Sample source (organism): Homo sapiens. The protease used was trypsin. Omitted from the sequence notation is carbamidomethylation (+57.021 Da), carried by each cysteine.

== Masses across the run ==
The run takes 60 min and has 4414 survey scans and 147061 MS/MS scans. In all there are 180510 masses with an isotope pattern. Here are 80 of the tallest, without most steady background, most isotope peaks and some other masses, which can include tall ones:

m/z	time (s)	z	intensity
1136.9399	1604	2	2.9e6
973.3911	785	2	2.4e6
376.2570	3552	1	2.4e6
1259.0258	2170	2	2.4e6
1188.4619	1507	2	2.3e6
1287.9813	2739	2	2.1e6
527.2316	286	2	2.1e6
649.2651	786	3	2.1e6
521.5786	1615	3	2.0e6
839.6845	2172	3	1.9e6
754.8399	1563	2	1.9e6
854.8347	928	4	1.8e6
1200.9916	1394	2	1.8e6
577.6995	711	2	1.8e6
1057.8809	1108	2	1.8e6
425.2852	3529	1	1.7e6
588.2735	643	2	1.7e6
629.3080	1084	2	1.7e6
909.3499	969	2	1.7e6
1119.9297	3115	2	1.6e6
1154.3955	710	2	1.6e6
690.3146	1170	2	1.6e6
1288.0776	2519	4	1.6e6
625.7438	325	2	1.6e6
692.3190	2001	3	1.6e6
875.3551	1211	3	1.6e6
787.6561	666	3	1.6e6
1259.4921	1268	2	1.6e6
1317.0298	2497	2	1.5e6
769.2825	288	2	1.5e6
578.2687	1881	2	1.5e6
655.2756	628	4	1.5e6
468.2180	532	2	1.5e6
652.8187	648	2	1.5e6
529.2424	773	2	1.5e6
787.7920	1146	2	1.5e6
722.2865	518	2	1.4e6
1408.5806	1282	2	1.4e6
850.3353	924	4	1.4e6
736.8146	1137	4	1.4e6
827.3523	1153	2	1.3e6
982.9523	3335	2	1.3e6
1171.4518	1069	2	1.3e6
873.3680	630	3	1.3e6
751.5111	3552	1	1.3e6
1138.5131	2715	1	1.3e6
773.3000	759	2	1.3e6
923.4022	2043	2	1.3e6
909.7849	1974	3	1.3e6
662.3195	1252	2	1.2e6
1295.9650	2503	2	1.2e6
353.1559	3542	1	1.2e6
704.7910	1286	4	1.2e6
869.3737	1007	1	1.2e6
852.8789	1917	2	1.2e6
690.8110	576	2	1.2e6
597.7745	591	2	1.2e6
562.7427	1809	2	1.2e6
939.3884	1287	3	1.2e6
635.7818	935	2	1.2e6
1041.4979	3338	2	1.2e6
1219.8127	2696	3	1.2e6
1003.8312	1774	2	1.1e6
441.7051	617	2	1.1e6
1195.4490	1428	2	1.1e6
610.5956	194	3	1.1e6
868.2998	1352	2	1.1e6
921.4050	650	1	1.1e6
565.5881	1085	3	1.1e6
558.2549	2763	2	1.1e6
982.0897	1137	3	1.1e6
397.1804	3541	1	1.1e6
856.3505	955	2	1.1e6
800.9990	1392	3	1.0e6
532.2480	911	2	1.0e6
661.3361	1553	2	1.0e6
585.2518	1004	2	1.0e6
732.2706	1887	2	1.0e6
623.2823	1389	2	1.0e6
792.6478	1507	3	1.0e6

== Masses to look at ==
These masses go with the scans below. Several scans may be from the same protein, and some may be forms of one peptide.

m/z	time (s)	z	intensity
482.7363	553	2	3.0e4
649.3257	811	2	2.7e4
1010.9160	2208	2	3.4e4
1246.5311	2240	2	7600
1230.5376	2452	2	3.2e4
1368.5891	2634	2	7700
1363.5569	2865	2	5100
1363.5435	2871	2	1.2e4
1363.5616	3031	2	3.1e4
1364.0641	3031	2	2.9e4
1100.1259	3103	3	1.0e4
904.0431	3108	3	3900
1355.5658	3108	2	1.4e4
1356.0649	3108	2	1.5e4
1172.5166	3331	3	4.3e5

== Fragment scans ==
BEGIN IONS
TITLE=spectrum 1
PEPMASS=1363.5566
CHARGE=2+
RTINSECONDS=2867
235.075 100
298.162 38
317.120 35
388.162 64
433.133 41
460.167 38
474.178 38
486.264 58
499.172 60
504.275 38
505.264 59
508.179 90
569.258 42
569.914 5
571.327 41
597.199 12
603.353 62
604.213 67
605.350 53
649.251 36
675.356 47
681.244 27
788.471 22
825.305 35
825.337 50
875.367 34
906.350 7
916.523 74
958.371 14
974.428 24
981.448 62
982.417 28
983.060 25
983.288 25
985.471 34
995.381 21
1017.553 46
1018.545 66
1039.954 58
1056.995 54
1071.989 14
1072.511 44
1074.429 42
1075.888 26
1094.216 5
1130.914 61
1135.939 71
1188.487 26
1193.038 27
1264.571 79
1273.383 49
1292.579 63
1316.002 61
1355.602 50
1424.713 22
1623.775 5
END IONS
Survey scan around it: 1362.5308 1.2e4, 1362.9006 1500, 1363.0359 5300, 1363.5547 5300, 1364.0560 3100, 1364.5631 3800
Putative peptide: M[Oxidation]SESPTPCSGSS[Phospho]FEETEALVNTAAK (prob. 0.30); else M[Oxidation]SESPTPCSGS[Phospho]SFEETEALVNTAAK (prob. 0.25); else M[Oxidation]SESPTPCS[Phospho]GSSFEETEALVNTAAK (prob. 0.15); else M[Oxidation]SES[Phospho]PTPCSGSSFEETEALVNTAAK (prob. 0.10); else other (prob. 0.20)
Interpreted peaks, taking the likeliest candidate: 235.08 = b2 | 433.13 = b4-H2O | 486.26 = y5-H2O | 504.28 = y5 | 603.35 = y6 | 649.25 = b6 | 906.35 = b8 | 916.52 = y9 | 982.42 = y18-NH3++ | 1017.55 = y10

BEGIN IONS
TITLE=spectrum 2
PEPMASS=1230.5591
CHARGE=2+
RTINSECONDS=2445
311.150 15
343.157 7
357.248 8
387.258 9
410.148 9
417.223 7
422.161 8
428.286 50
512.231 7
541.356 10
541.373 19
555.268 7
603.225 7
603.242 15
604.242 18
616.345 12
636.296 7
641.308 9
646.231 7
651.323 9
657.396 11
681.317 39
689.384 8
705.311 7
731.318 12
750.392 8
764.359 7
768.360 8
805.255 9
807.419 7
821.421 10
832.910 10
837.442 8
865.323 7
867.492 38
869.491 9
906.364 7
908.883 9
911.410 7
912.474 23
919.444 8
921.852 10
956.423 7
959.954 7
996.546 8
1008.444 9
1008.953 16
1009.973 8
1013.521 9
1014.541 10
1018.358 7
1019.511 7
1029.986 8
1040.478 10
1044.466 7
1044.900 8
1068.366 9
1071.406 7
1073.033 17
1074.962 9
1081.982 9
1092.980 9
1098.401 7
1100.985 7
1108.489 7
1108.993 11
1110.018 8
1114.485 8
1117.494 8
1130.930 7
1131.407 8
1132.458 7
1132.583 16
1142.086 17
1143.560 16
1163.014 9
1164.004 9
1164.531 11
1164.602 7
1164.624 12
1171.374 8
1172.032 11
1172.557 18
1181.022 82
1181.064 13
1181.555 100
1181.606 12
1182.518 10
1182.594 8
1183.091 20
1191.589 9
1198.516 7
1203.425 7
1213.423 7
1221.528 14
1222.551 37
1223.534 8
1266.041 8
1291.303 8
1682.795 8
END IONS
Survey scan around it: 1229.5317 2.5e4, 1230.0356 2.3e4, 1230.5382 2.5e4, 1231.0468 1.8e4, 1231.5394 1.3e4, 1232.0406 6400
Putative peptide: LDNTPAS[Phospho]PPRS[Phospho]PAEPNDIPIAK (prob. 0.80); else LDNT[Phospho]PASPPRS[Phospho]PAEPNDIPIAK (prob. 0.05)
Interpreted peaks, taking the likeliest candidate: 343.16 = b3 | 428.29 = y4 | 541.37 = y5 | 681.32 = b7-H3PO4 | 832.91 = y15-NH3++ | 867.49 = y8 | 911.41 = b17-H3PO4++ | 996.55 = y9 | 1008.95 = y18++ | 1164.62 = y11 | 1181.56 = parent-H3PO4++ | 1198.52 = b11-H3PO4

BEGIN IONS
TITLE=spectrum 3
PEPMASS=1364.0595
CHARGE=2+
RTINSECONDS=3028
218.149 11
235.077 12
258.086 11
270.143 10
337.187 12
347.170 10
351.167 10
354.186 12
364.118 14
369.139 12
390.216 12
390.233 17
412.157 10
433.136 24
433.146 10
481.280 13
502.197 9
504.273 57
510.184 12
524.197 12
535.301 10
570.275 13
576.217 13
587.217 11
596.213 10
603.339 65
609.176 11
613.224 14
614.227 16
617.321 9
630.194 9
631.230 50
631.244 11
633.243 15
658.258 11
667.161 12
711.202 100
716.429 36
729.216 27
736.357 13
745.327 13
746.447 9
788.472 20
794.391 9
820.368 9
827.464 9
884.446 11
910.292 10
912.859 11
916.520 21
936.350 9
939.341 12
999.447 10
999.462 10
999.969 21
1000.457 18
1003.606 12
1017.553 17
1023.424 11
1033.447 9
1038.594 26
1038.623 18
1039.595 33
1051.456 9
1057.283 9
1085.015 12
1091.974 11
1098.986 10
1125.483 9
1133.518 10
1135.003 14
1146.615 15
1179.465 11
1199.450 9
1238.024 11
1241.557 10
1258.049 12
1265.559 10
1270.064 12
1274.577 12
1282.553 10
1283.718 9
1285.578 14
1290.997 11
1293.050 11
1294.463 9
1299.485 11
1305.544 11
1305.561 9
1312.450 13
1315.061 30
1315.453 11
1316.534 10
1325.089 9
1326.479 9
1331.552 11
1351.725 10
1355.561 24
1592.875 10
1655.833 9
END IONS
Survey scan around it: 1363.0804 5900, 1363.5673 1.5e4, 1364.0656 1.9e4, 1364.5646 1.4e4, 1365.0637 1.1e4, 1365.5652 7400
Putative peptide: M[Oxidation]SES[Phospho]PTPCSGSSFEETEALVNTAAK with an M+1 precursor (prob. 0.90); else M[Oxidation]SESPT[Phospho]PCSGSSFEETEALVNTAAK with an M+1 precursor (prob. 0.05)
Interpreted peaks, taking the likeliest candidate: 218.15 = y2 | 235.08 = b2 | 364.12 = b3 | 390.23 = y4 | 433.14 = b4-H3PO4 | 504.27 = y5 | 603.34 = y6 | 631.24 = b6-H3PO4 | 711.20 = b6-H2O | 716.43 = y7 | 729.22 = b6 | 916.52 = y9 | 999.46 = y19++ | 999.97 = y19++ isotope | 1017.55 = y10 | 1146.62 = y11 | 1238.02 = y23-NH3++

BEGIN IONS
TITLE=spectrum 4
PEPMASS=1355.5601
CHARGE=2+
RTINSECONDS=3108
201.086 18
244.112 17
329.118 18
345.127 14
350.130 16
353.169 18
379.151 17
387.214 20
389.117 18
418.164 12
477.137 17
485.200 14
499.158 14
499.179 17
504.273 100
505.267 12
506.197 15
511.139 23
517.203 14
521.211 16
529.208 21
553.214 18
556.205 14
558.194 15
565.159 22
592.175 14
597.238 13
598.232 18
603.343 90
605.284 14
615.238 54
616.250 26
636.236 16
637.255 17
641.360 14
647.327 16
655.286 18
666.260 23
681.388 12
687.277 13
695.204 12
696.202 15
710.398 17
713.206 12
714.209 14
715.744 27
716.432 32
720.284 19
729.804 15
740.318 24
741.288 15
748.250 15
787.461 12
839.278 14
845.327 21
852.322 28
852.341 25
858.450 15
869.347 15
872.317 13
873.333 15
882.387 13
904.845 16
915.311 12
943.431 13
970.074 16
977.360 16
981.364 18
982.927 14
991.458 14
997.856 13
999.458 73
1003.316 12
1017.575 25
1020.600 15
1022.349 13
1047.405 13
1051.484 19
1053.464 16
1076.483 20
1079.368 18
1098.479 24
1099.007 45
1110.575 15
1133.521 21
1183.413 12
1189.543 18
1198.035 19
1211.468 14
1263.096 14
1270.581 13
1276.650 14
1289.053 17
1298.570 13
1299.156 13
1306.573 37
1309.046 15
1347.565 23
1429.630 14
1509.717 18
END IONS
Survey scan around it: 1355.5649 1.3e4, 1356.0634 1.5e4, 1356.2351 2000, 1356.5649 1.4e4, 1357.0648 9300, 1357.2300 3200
Putative peptide: MSES[Phospho]PTPCSGSSFEETEALVNTAAK (prob. 0.70); else MS[Phospho]ESPTPCSGSSFEETEALVNTAAK (prob. 0.10); else MSESPT[Phospho]PCSGSSFEETEALVNTAAK (prob. 0.05)
Interpreted peaks, taking the likeliest candidate: 504.27 = y5 | 603.34 = y6 | 615.24 = b6-H3PO4 | 695.20 = b6-H2O | 716.43 = y7 | 787.46 = y8 | 872.32 = b8-H3PO4 | 999.46 = y19++ | 1017.58 = y10 | 1306.57 = parent-H3PO4++ | 1509.72 = y14

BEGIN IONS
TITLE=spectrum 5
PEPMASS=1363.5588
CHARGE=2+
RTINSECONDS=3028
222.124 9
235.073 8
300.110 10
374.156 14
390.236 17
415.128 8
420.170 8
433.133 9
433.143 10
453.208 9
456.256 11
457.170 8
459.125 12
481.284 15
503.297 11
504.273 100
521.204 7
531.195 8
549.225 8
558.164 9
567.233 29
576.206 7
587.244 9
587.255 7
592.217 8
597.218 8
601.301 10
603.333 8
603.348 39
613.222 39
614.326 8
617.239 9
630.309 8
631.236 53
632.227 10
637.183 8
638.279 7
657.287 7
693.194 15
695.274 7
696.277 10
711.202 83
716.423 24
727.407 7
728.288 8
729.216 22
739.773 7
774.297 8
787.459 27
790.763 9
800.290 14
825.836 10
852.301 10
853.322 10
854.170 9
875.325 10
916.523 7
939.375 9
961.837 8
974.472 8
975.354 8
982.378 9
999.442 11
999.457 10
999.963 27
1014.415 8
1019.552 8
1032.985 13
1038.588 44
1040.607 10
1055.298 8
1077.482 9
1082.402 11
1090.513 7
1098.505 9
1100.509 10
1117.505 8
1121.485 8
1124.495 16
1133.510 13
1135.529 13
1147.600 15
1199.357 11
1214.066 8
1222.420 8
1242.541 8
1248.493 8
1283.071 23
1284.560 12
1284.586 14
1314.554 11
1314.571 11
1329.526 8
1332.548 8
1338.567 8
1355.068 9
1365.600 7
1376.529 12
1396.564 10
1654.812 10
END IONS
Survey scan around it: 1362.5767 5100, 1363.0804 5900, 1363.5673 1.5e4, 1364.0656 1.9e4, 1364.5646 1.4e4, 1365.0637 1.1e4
Putative peptide: M[Oxidation]SES[Phospho]PTPCSGSSFEETEALVNTAAK (prob. 0.80); else M[Oxidation]S[Phospho]ESPTPCSGSSFEETEALVNTAAK (prob. 0.05); else other (prob. 0.15)
Interpreted peaks, taking the likeliest candidate: 235.07 = b2 | 390.24 = y4 | 433.14 = b4-H3PO4 | 504.27 = y5 | 576.21 = PCSGSS internal | 603.35 = y6 | 631.24 = b6-H3PO4 | 711.20 = b6-H2O | 716.42 = y7 | 728.29 = b7-H3PO4 | 729.22 = b6 | 787.46 = y8 | 916.52 = y9 | 975.35 = b9-H3PO4 | 999.46 = y19++ | 1098.51 = y21++ | 1199.36 = b11-H2O | 1314.57 = parent-H3PO4++ | 1355.07 = parent-NH3++

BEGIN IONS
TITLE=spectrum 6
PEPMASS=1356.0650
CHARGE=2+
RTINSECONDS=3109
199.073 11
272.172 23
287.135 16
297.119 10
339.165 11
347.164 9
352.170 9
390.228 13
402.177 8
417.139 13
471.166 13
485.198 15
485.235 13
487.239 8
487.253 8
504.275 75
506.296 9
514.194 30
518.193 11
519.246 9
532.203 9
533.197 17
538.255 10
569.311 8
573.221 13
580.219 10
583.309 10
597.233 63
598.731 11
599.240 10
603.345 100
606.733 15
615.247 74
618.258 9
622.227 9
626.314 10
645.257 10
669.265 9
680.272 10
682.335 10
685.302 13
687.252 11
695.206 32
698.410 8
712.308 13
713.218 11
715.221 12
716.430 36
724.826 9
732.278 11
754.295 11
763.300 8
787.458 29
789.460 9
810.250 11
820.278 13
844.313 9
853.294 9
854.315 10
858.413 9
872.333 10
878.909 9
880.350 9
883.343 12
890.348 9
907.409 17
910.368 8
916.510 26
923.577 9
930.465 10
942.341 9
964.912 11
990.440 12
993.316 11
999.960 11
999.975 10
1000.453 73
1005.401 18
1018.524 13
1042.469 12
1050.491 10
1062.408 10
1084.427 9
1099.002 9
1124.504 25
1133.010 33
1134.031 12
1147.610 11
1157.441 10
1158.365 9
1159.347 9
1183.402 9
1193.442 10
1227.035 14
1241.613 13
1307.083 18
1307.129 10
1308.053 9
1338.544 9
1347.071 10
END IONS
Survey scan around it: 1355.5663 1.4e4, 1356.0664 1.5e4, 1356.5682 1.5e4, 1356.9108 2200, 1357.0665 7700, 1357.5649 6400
Putative peptide: MSES[Phospho]PTPCSGSSFEETEALVNTAAK with an M+1 precursor (prob. 0.75); else MSESPT[Phospho]PCSGSSFEETEALVNTAAK with an M+1 precursor (prob. 0.10); else MSESPTPCSGSSFEET[Phospho]EALVNTAAK with an M+1 precursor (prob. 0.05)
Interpreted peaks, taking the likeliest candidate: 287.14 = NTA internal | 390.23 = y4 | 417.14 = b4-H3PO4 | 487.25 = y5-NH3 | 504.28 = y5 | 514.19 = b5-H3PO4 | 603.35 = y6 | 615.25 = b6-H3PO4 | 695.21 = b6-H2O | 698.41 = y7-H2O | 712.31 = b7-H3PO4 | 713.22 = b6 | 716.43 = y7 | 787.46 = y8 | 872.33 = b8-H3PO4 | 916.51 = y9 | 990.44 = y19-H2O++ | 1133.01 = y22-H3PO4++ | 1347.07 = parent-NH3++

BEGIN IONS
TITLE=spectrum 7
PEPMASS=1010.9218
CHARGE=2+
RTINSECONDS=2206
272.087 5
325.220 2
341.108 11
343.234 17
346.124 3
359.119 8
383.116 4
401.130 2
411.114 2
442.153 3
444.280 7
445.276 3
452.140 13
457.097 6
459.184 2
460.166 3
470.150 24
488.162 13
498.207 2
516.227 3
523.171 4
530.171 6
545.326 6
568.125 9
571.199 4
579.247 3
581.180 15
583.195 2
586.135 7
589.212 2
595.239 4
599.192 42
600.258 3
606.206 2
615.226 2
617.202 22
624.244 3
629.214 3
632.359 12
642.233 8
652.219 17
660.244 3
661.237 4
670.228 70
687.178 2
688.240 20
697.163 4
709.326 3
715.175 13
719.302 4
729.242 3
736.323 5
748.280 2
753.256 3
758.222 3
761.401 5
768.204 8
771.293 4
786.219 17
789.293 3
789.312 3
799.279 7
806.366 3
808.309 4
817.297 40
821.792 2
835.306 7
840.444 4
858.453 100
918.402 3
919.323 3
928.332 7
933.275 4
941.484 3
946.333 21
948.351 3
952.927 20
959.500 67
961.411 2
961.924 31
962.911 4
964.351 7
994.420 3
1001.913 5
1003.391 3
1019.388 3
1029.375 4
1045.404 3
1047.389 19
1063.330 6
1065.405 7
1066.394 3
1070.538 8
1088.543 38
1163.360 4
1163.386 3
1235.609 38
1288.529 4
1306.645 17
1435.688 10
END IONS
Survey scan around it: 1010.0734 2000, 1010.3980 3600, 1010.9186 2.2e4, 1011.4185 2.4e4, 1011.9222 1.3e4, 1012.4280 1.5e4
Putative peptide: SSDS[Phospho]EEAFETPESTTPVK (prob. 0.50); else SS[Phospho]DSEEAFETPESTTPVK (prob. 0.30); else S[Phospho]SDSEEAFETPESTTPVK (prob. 0.20)
Interpreted peaks, taking the likeliest candidate: 272.09 = b3-H2O | 325.22 = y3-H2O | 343.23 = y3 | 359.12 = b4-H3PO4 | 444.28 = y4 | 457.10 = b4 | 488.16 = b5-H3PO4 | 516.23 = PESTT internal | 545.33 = y5 | 568.13 = b5-H2O | 586.14 = b5 | 617.20 = b6-H3PO4 | 632.36 = y6 | 688.24 = b7-H3PO4 | 697.16 = b6-H2O | 715.18 = b6 | 758.22 = a7 | 761.40 = y7 | 768.20 = b7-H2O | 786.22 = b7 | 835.31 = b8-H3PO4 | 840.44 = y8-H2O | 858.45 = y8 | 918.40 = y17-H3PO4++ | 933.28 = b8 | 941.48 = y9-H2O | 959.50 = y9 | 961.92 = parent-H3PO4++ | 964.35 = b9-H3PO4 | 1001.91 = parent-H2O++ | 1065.41 = b10-H3PO4 | 1070.54 = y10-H2O | 1088.54 = y10 | 1235.61 = y11 | 1306.65 = y12 | 1435.69 = y13

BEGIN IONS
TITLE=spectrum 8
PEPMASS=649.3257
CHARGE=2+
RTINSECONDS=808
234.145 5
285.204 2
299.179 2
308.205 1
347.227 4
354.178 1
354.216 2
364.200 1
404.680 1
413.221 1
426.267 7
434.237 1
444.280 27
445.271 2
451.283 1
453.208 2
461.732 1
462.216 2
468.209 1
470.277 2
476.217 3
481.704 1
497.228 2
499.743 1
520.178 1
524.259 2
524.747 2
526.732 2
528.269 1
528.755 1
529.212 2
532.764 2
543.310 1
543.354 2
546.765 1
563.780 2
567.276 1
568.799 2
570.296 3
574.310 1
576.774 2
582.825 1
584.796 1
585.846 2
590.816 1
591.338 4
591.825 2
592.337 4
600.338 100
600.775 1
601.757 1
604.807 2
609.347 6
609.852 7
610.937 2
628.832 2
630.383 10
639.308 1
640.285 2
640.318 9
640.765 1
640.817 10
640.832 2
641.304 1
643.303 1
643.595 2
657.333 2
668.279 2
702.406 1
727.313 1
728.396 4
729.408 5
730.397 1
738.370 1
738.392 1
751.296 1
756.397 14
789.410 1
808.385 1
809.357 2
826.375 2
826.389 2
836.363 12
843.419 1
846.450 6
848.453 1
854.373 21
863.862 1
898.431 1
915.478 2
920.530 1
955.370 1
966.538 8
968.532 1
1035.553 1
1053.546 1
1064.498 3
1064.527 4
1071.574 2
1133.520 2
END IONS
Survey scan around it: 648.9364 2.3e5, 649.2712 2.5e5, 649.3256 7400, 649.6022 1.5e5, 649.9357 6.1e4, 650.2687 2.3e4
Putative peptide: RKS[Phospho]TDSVPISK (prob. 0.95)
Interpreted peaks: 234.15 = y2 | 285.20 = b2 | 347.23 = y3 | 364.20 = y7-H2O++ | 426.27 = y4-H2O | 444.28 = y4 | 476.22 = b8++ | 532.76 = b9++ | 543.35 = y5 | 567.28 = b10-H2O++ | 570.30 = b5-H3PO4 | 600.34 = parent-H3PO4++ | 630.38 = y6 | 640.29 = a5 | 640.32 = parent-H2O++ | 640.82 = parent-NH3++ | 657.33 = b6-H3PO4 | 668.28 = b5 | 728.40 = y7-NH3 | 756.40 = b7-H3PO4 | 836.36 = b7-H2O | 846.45 = y8 | 854.37 = b7 | 915.48 = y9-H3PO4 | 966.54 = b9-H3PO4 | 1064.53 = b9 | 1133.52 = b10-H2O

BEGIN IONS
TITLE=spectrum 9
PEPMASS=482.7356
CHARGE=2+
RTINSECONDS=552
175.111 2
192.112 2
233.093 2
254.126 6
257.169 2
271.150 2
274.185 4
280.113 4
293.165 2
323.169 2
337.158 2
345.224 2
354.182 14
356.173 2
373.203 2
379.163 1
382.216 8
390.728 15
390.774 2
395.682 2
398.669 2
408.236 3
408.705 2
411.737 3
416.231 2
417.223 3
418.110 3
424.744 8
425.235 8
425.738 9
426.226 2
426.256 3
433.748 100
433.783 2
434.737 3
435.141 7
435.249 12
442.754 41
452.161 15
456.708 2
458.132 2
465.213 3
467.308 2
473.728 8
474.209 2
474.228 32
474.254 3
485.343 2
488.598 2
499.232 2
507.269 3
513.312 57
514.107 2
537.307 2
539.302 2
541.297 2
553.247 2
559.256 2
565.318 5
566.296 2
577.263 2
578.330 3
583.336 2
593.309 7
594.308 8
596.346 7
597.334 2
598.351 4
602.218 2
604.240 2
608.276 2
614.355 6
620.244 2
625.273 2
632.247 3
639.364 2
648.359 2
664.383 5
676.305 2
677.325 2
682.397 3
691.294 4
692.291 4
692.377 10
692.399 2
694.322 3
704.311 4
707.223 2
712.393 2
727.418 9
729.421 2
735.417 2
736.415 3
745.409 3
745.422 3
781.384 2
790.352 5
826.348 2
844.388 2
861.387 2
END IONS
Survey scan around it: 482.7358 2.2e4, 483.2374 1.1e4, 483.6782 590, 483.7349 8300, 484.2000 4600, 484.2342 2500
Putative peptide: NRT[Phospho]PAAVR (prob. 0.98)
Interpreted peaks: 254.13 = b2-NH3 | 271.15 = b2 | 274.19 = y2 | 345.22 = y3 | 354.18 = b3-H3PO4 | 395.68 = b7++ | 433.75 = parent-H3PO4++ | 435.14 = b3-NH3 | 452.16 = b3 | 473.73 = parent-H2O++ | 474.23 = parent-NH3++ | 513.31 = y5 | 593.31 = b6-H3PO4 | 596.35 = y6-H3PO4 | 620.24 = b5 | 676.31 = y6-H2O | 691.29 = b6 | 692.38 = b7-H3PO4 | 694.32 = y6 | 790.35 = b7

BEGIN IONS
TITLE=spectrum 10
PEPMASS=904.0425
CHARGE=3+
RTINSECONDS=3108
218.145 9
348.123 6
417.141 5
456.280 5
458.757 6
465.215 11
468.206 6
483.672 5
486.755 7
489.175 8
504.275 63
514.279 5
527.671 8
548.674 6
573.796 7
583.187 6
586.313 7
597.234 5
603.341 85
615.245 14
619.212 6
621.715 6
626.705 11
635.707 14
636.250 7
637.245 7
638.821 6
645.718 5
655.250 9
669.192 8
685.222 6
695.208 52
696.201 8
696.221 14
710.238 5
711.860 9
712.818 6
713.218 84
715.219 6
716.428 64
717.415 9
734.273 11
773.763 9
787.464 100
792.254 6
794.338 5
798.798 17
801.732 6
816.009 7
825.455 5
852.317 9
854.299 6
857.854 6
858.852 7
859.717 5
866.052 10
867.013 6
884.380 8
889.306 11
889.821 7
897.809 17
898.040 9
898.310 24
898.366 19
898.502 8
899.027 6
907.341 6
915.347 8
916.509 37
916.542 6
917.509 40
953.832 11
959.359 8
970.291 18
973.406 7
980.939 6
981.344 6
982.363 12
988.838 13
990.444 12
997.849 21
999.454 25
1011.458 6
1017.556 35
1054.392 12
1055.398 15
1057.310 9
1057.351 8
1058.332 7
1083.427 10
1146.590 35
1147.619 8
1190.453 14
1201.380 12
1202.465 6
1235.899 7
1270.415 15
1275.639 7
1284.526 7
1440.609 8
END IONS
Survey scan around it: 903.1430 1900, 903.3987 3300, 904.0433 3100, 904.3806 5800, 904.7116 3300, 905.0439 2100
Putative peptide: MSES[Phospho]PTPCSGSSFEETEALVNTAAK (prob. 0.90)
Interpreted peaks: 348.12 = b3 | 417.14 = b4-H3PO4 | 458.76 = y9++ | 489.18 = PCSGS internal | 504.28 = y5 | 573.80 = y11++ | 586.31 = y6-NH3 | 603.34 = y6 | 615.25 = b6-H3PO4 | 685.22 = a6 | 695.21 = b6-H2O | 711.86 = y13++ | 713.22 = b6 | 716.43 = y7 | 787.46 = y8 | 792.25 = b7-H2O | 898.04 = parent-H2O+++ | 898.37 = parent-NH3+++ | 898.50 = y9-H2O | 916.51 = y9 | 917.51 = y9 isotope | 959.36 = b9-H3PO4 | 970.29 = b8 | 990.44 = y19-H2O++ | 999.45 = y19++ | 1017.56 = y10 | 1057.35 = b9 | 1146.59 = y11 | 1190.45 = b12-H3PO4 | 1201.38 = b11 | 1270.42 = b12-H2O | 1275.64 = y12

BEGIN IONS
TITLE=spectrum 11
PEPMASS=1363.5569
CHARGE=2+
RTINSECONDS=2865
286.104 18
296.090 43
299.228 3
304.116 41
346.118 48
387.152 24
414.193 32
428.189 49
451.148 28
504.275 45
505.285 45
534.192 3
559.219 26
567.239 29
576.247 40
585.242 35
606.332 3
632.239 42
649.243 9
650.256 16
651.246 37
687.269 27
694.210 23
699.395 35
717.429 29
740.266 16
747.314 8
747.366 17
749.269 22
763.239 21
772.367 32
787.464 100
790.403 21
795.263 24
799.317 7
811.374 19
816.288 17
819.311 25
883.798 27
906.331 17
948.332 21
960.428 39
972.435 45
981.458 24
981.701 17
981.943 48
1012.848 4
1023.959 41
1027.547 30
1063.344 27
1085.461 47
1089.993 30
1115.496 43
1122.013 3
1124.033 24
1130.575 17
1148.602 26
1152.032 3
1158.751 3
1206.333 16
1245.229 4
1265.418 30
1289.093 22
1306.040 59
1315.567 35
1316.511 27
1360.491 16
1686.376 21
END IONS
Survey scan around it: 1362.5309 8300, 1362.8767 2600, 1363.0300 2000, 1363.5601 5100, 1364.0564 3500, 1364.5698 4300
Putative peptide: M[Oxidation]SESPTPCSGSSFEET[Phospho]EALVNTAAK (prob. 0.55); else other (prob. 0.45)
Interpreted peaks: 387.15 = b4-CH4SO | 451.15 = b4 | 504.28 = y5 | 649.24 = b6 | 699.40 = y7-NH3 | 787.46 = y8 | 906.33 = b8

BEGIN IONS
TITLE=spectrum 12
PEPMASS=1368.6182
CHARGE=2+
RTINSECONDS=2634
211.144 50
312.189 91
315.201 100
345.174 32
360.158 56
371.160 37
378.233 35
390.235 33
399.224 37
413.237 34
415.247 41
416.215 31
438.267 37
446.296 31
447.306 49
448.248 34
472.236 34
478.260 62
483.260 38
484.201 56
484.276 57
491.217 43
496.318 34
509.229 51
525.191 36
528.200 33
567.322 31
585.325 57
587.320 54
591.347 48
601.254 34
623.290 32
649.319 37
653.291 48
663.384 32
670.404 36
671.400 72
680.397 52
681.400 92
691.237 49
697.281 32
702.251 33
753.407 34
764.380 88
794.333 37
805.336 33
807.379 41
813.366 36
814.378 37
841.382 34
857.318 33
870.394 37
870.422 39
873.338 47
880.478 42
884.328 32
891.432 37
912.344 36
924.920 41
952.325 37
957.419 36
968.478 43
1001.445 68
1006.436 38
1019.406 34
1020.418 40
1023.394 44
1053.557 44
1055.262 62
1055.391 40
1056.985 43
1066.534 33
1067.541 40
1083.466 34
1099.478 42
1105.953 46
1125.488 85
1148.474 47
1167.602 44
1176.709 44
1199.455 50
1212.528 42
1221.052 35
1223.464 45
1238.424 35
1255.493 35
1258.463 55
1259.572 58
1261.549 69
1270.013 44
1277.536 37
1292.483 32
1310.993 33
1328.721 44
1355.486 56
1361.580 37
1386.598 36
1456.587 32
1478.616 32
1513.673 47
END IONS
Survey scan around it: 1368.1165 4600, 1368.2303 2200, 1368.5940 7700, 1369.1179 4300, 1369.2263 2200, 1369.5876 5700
Putative peptide: no confident match

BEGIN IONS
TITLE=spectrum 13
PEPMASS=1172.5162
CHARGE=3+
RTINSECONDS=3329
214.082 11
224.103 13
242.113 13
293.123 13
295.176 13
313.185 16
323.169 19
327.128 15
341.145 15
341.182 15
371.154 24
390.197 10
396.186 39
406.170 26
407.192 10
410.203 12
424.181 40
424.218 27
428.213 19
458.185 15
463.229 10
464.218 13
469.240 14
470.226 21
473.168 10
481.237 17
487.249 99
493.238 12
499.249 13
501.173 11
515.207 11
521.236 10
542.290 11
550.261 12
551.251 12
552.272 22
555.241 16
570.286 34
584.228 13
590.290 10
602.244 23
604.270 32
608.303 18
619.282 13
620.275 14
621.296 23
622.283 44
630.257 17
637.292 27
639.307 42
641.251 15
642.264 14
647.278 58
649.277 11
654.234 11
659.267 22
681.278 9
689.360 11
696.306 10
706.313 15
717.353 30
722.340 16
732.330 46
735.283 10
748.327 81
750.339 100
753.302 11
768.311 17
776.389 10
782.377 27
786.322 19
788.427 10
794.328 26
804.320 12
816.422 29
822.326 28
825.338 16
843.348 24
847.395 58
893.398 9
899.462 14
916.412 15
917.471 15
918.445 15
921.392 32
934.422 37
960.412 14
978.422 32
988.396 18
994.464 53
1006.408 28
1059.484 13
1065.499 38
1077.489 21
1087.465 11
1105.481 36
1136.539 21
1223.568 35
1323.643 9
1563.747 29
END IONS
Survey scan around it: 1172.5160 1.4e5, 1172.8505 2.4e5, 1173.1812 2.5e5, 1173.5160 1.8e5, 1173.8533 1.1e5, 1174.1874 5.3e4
Putative peptide: unidentified

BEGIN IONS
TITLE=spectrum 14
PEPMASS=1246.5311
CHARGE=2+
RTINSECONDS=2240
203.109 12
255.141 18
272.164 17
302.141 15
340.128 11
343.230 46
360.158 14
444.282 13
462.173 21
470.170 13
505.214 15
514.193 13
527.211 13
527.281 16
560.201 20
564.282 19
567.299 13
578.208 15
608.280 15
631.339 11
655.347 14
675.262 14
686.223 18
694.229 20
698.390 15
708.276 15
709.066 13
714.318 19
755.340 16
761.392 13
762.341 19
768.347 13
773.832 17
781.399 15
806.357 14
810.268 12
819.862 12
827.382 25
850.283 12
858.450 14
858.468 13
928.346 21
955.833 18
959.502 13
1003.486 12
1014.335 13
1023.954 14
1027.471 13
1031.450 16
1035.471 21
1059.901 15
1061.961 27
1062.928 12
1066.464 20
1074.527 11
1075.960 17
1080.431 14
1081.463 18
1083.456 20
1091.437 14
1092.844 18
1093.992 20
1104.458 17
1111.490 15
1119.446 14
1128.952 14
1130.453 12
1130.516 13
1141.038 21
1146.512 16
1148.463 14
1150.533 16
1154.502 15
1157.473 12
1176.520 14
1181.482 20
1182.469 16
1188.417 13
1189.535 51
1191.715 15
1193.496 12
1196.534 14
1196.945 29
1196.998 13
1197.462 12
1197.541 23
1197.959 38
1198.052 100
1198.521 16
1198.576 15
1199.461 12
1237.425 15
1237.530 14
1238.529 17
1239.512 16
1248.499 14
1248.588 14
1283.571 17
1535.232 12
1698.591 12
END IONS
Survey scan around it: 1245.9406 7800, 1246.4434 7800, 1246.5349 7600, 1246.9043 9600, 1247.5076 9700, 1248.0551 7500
Putative peptide: DLSRSS[Phospho]DSEEAFETPESTTPVK (prob. 0.30); else DLS[Phospho]RSSDSEEAFETPESTTPVK (prob. 0.25); else DLSRS[Phospho]SDSEEAFETPESTTPVK (prob. 0.20); else DLSRSSDS[Phospho]EEAFETPESTTPVK (prob. 0.15)
Interpreted peaks, taking the likeliest candidate: 343.23 = y3 | 444.28 = y4 | 708.28 = b6-H2O | 761.39 = y7 | 858.45 = y8 | 928.35 = b8 | 959.50 = y9 | 1080.43 = y19-NH3++ | 1197.54 = parent-H3PO4++ | 1237.53 = parent-H2O++

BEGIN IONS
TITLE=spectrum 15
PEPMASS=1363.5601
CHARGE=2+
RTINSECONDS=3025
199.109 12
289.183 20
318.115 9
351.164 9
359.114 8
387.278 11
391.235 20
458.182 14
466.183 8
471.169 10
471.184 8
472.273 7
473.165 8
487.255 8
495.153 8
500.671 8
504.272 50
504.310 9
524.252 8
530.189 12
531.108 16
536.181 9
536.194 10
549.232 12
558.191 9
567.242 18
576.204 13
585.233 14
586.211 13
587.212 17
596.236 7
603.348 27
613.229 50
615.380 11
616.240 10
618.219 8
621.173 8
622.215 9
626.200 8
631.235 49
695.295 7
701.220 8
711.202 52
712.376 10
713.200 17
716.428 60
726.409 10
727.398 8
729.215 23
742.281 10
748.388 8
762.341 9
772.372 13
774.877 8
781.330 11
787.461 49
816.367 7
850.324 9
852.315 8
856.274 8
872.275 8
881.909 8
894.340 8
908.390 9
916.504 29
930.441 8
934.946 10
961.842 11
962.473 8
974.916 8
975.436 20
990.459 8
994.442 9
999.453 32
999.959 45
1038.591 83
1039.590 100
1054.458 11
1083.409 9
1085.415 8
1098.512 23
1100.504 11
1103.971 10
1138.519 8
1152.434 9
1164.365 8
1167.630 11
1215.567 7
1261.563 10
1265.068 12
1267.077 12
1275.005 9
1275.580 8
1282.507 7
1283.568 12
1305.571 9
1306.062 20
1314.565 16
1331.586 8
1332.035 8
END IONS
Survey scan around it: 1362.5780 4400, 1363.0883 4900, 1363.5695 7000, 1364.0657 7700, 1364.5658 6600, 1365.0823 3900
Relative to scan 10, this peptide measures about 16.00 Da heavier. Recurring here: that scan's y5, y6, y7, y8, y9 and y19++. Shifted by that mass: scan 10's b6 to 729.22.
Putative peptide: M[Oxidation]SES[Phospho]PTPCSGSSFEETEALVNTAAK (prob. 0.55); else M[Oxidation]S[Phospho]ESPTPCSGSSFEETEALVNTAAK (prob. 0.35)
Interpreted peaks, taking the likeliest candidate: 289.18 = y3 | 487.26 = y5-NH3 | 504.27 = y5 | 530.19 = b5-H3PO4 | 531.11 = b4 | 576.20 = PCSGSS internal | 603.35 = y6 | 631.24 = b6-H3PO4 | 701.22 = a6 | 711.20 = b6-H2O | 716.43 = y7 | 729.22 = b6 | 787.46 = y8 | 916.50 = y9 | 990.46 = y19-H2O++ | 999.45 = y19++ | 999.96 = y19++ isotope | 1098.51 = y21++ | 1314.57 = parent-H3PO4++

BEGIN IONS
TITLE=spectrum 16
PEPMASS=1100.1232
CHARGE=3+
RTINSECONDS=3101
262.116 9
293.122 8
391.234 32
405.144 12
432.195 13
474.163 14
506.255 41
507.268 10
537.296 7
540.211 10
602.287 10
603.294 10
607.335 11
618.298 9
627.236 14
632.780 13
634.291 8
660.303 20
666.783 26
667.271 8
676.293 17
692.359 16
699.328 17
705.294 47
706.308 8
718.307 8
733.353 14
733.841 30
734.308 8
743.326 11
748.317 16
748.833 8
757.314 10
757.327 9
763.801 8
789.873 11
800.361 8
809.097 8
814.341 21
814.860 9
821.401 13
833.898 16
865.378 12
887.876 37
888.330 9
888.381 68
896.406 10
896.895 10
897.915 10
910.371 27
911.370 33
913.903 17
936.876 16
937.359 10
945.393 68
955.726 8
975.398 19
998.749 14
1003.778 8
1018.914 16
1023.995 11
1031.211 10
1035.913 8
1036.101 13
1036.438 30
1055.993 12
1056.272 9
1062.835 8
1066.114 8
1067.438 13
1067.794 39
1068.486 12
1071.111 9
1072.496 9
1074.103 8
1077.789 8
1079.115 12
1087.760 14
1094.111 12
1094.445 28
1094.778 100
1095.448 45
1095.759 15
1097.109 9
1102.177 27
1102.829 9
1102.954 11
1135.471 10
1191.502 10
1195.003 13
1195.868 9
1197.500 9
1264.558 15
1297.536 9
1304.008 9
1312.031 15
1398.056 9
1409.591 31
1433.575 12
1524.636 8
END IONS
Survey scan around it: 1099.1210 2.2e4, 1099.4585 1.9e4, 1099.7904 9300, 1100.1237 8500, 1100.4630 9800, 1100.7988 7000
Putative peptide: M[Oxidation]QES[Phospho]PKLPQQSYNFDPDTCDESVDPFK (prob. 0.99)
Interpreted peaks: 391.23 = y3 | 405.14 = b3 | 474.16 = b4-H3PO4 | 506.26 = y4 | 540.21 = y9-NH3++ | 666.78 = b11-H2O++ | 667.27 = b11-NH3++ | 692.36 = y6 | 705.29 = y12++ | 748.32 = b12-H2O++ | 757.33 = b12++ | 814.34 = b13++ | 821.40 = y7 | 887.88 = b14++ | 888.38 = b14++ isotope | 896.41 = b15-H3PO4++ | 910.37 = b7 | 936.88 = b15-NH3++ | 945.39 = b15++ | 1094.11 = parent-H2O+++ | 1094.45 = parent-NH3+++ | 1094.78 = parent-NH3+++ isotope | 1135.47 = b9 | 1195.00 = y20++ | 1197.50 = y10 | 1304.01 = b21++ | 1409.59 = y12 | 1524.64 = y13

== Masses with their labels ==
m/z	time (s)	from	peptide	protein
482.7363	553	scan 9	NRT[Phospho]PAAVR	ANP32B
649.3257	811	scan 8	RKS[Phospho]TDSVPISK	TACC2
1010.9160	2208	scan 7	SSDS[Phospho]EEAFETPESTTPVK (site uncertain)	TACC2
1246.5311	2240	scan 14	DLSRSS[Phospho]DSEEAFETPESTTPVK (site uncertain)	TACC2
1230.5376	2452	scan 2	LDNTPAS[Phospho]PPRS[Phospho]PAEPNDIPIAK (site uncertain)	TACC2
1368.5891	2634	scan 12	no label	-
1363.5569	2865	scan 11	M[Oxidation]SESPTPCSGSSFEET[Phospho]EALVNTAAK (uncertain)	TACC2, if the peptide is right
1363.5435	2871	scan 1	M[Oxidation]SESPTPCSGSS[Phospho]FEETEALVNTAAK (site uncertain)	TACC2
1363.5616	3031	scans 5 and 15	M[Oxidation]SES[Phospho]PTPCSGSSFEETEALVNTAAK (site uncertain)	TACC2
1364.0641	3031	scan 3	M[Oxidation]SES[Phospho]PTPCSGSSFEETEALVNTAAK with an M+1 precursor (site uncertain)	TACC2
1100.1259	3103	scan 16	M[Oxidation]QES[Phospho]PKLPQQSYNFDPDTCDESVDPFK	TACC2
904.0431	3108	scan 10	MSES[Phospho]PTPCSGSSFEETEALVNTAAK	TACC2
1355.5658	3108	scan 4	MSES[Phospho]PTPCSGSSFEETEALVNTAAK (site uncertain)	TACC2
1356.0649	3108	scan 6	MSES[Phospho]PTPCSGSSFEETEALVNTAAK with an M+1 precursor (site uncertain)	TACC2
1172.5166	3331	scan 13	no label	-

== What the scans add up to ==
- Scans 1, 2, 3, 4, 5, 6, 7, 8, 10, 14, 15 and 16: 6 peptides of Transforming acidic coiled-coil-containing protein 2 (TACC2, O95359). These scans cover residues 1942-1963, 2070-2080, 2311-2332, 2356-2382 and 2566-2590 of its 2948 residues. Scan 11 may belong here too.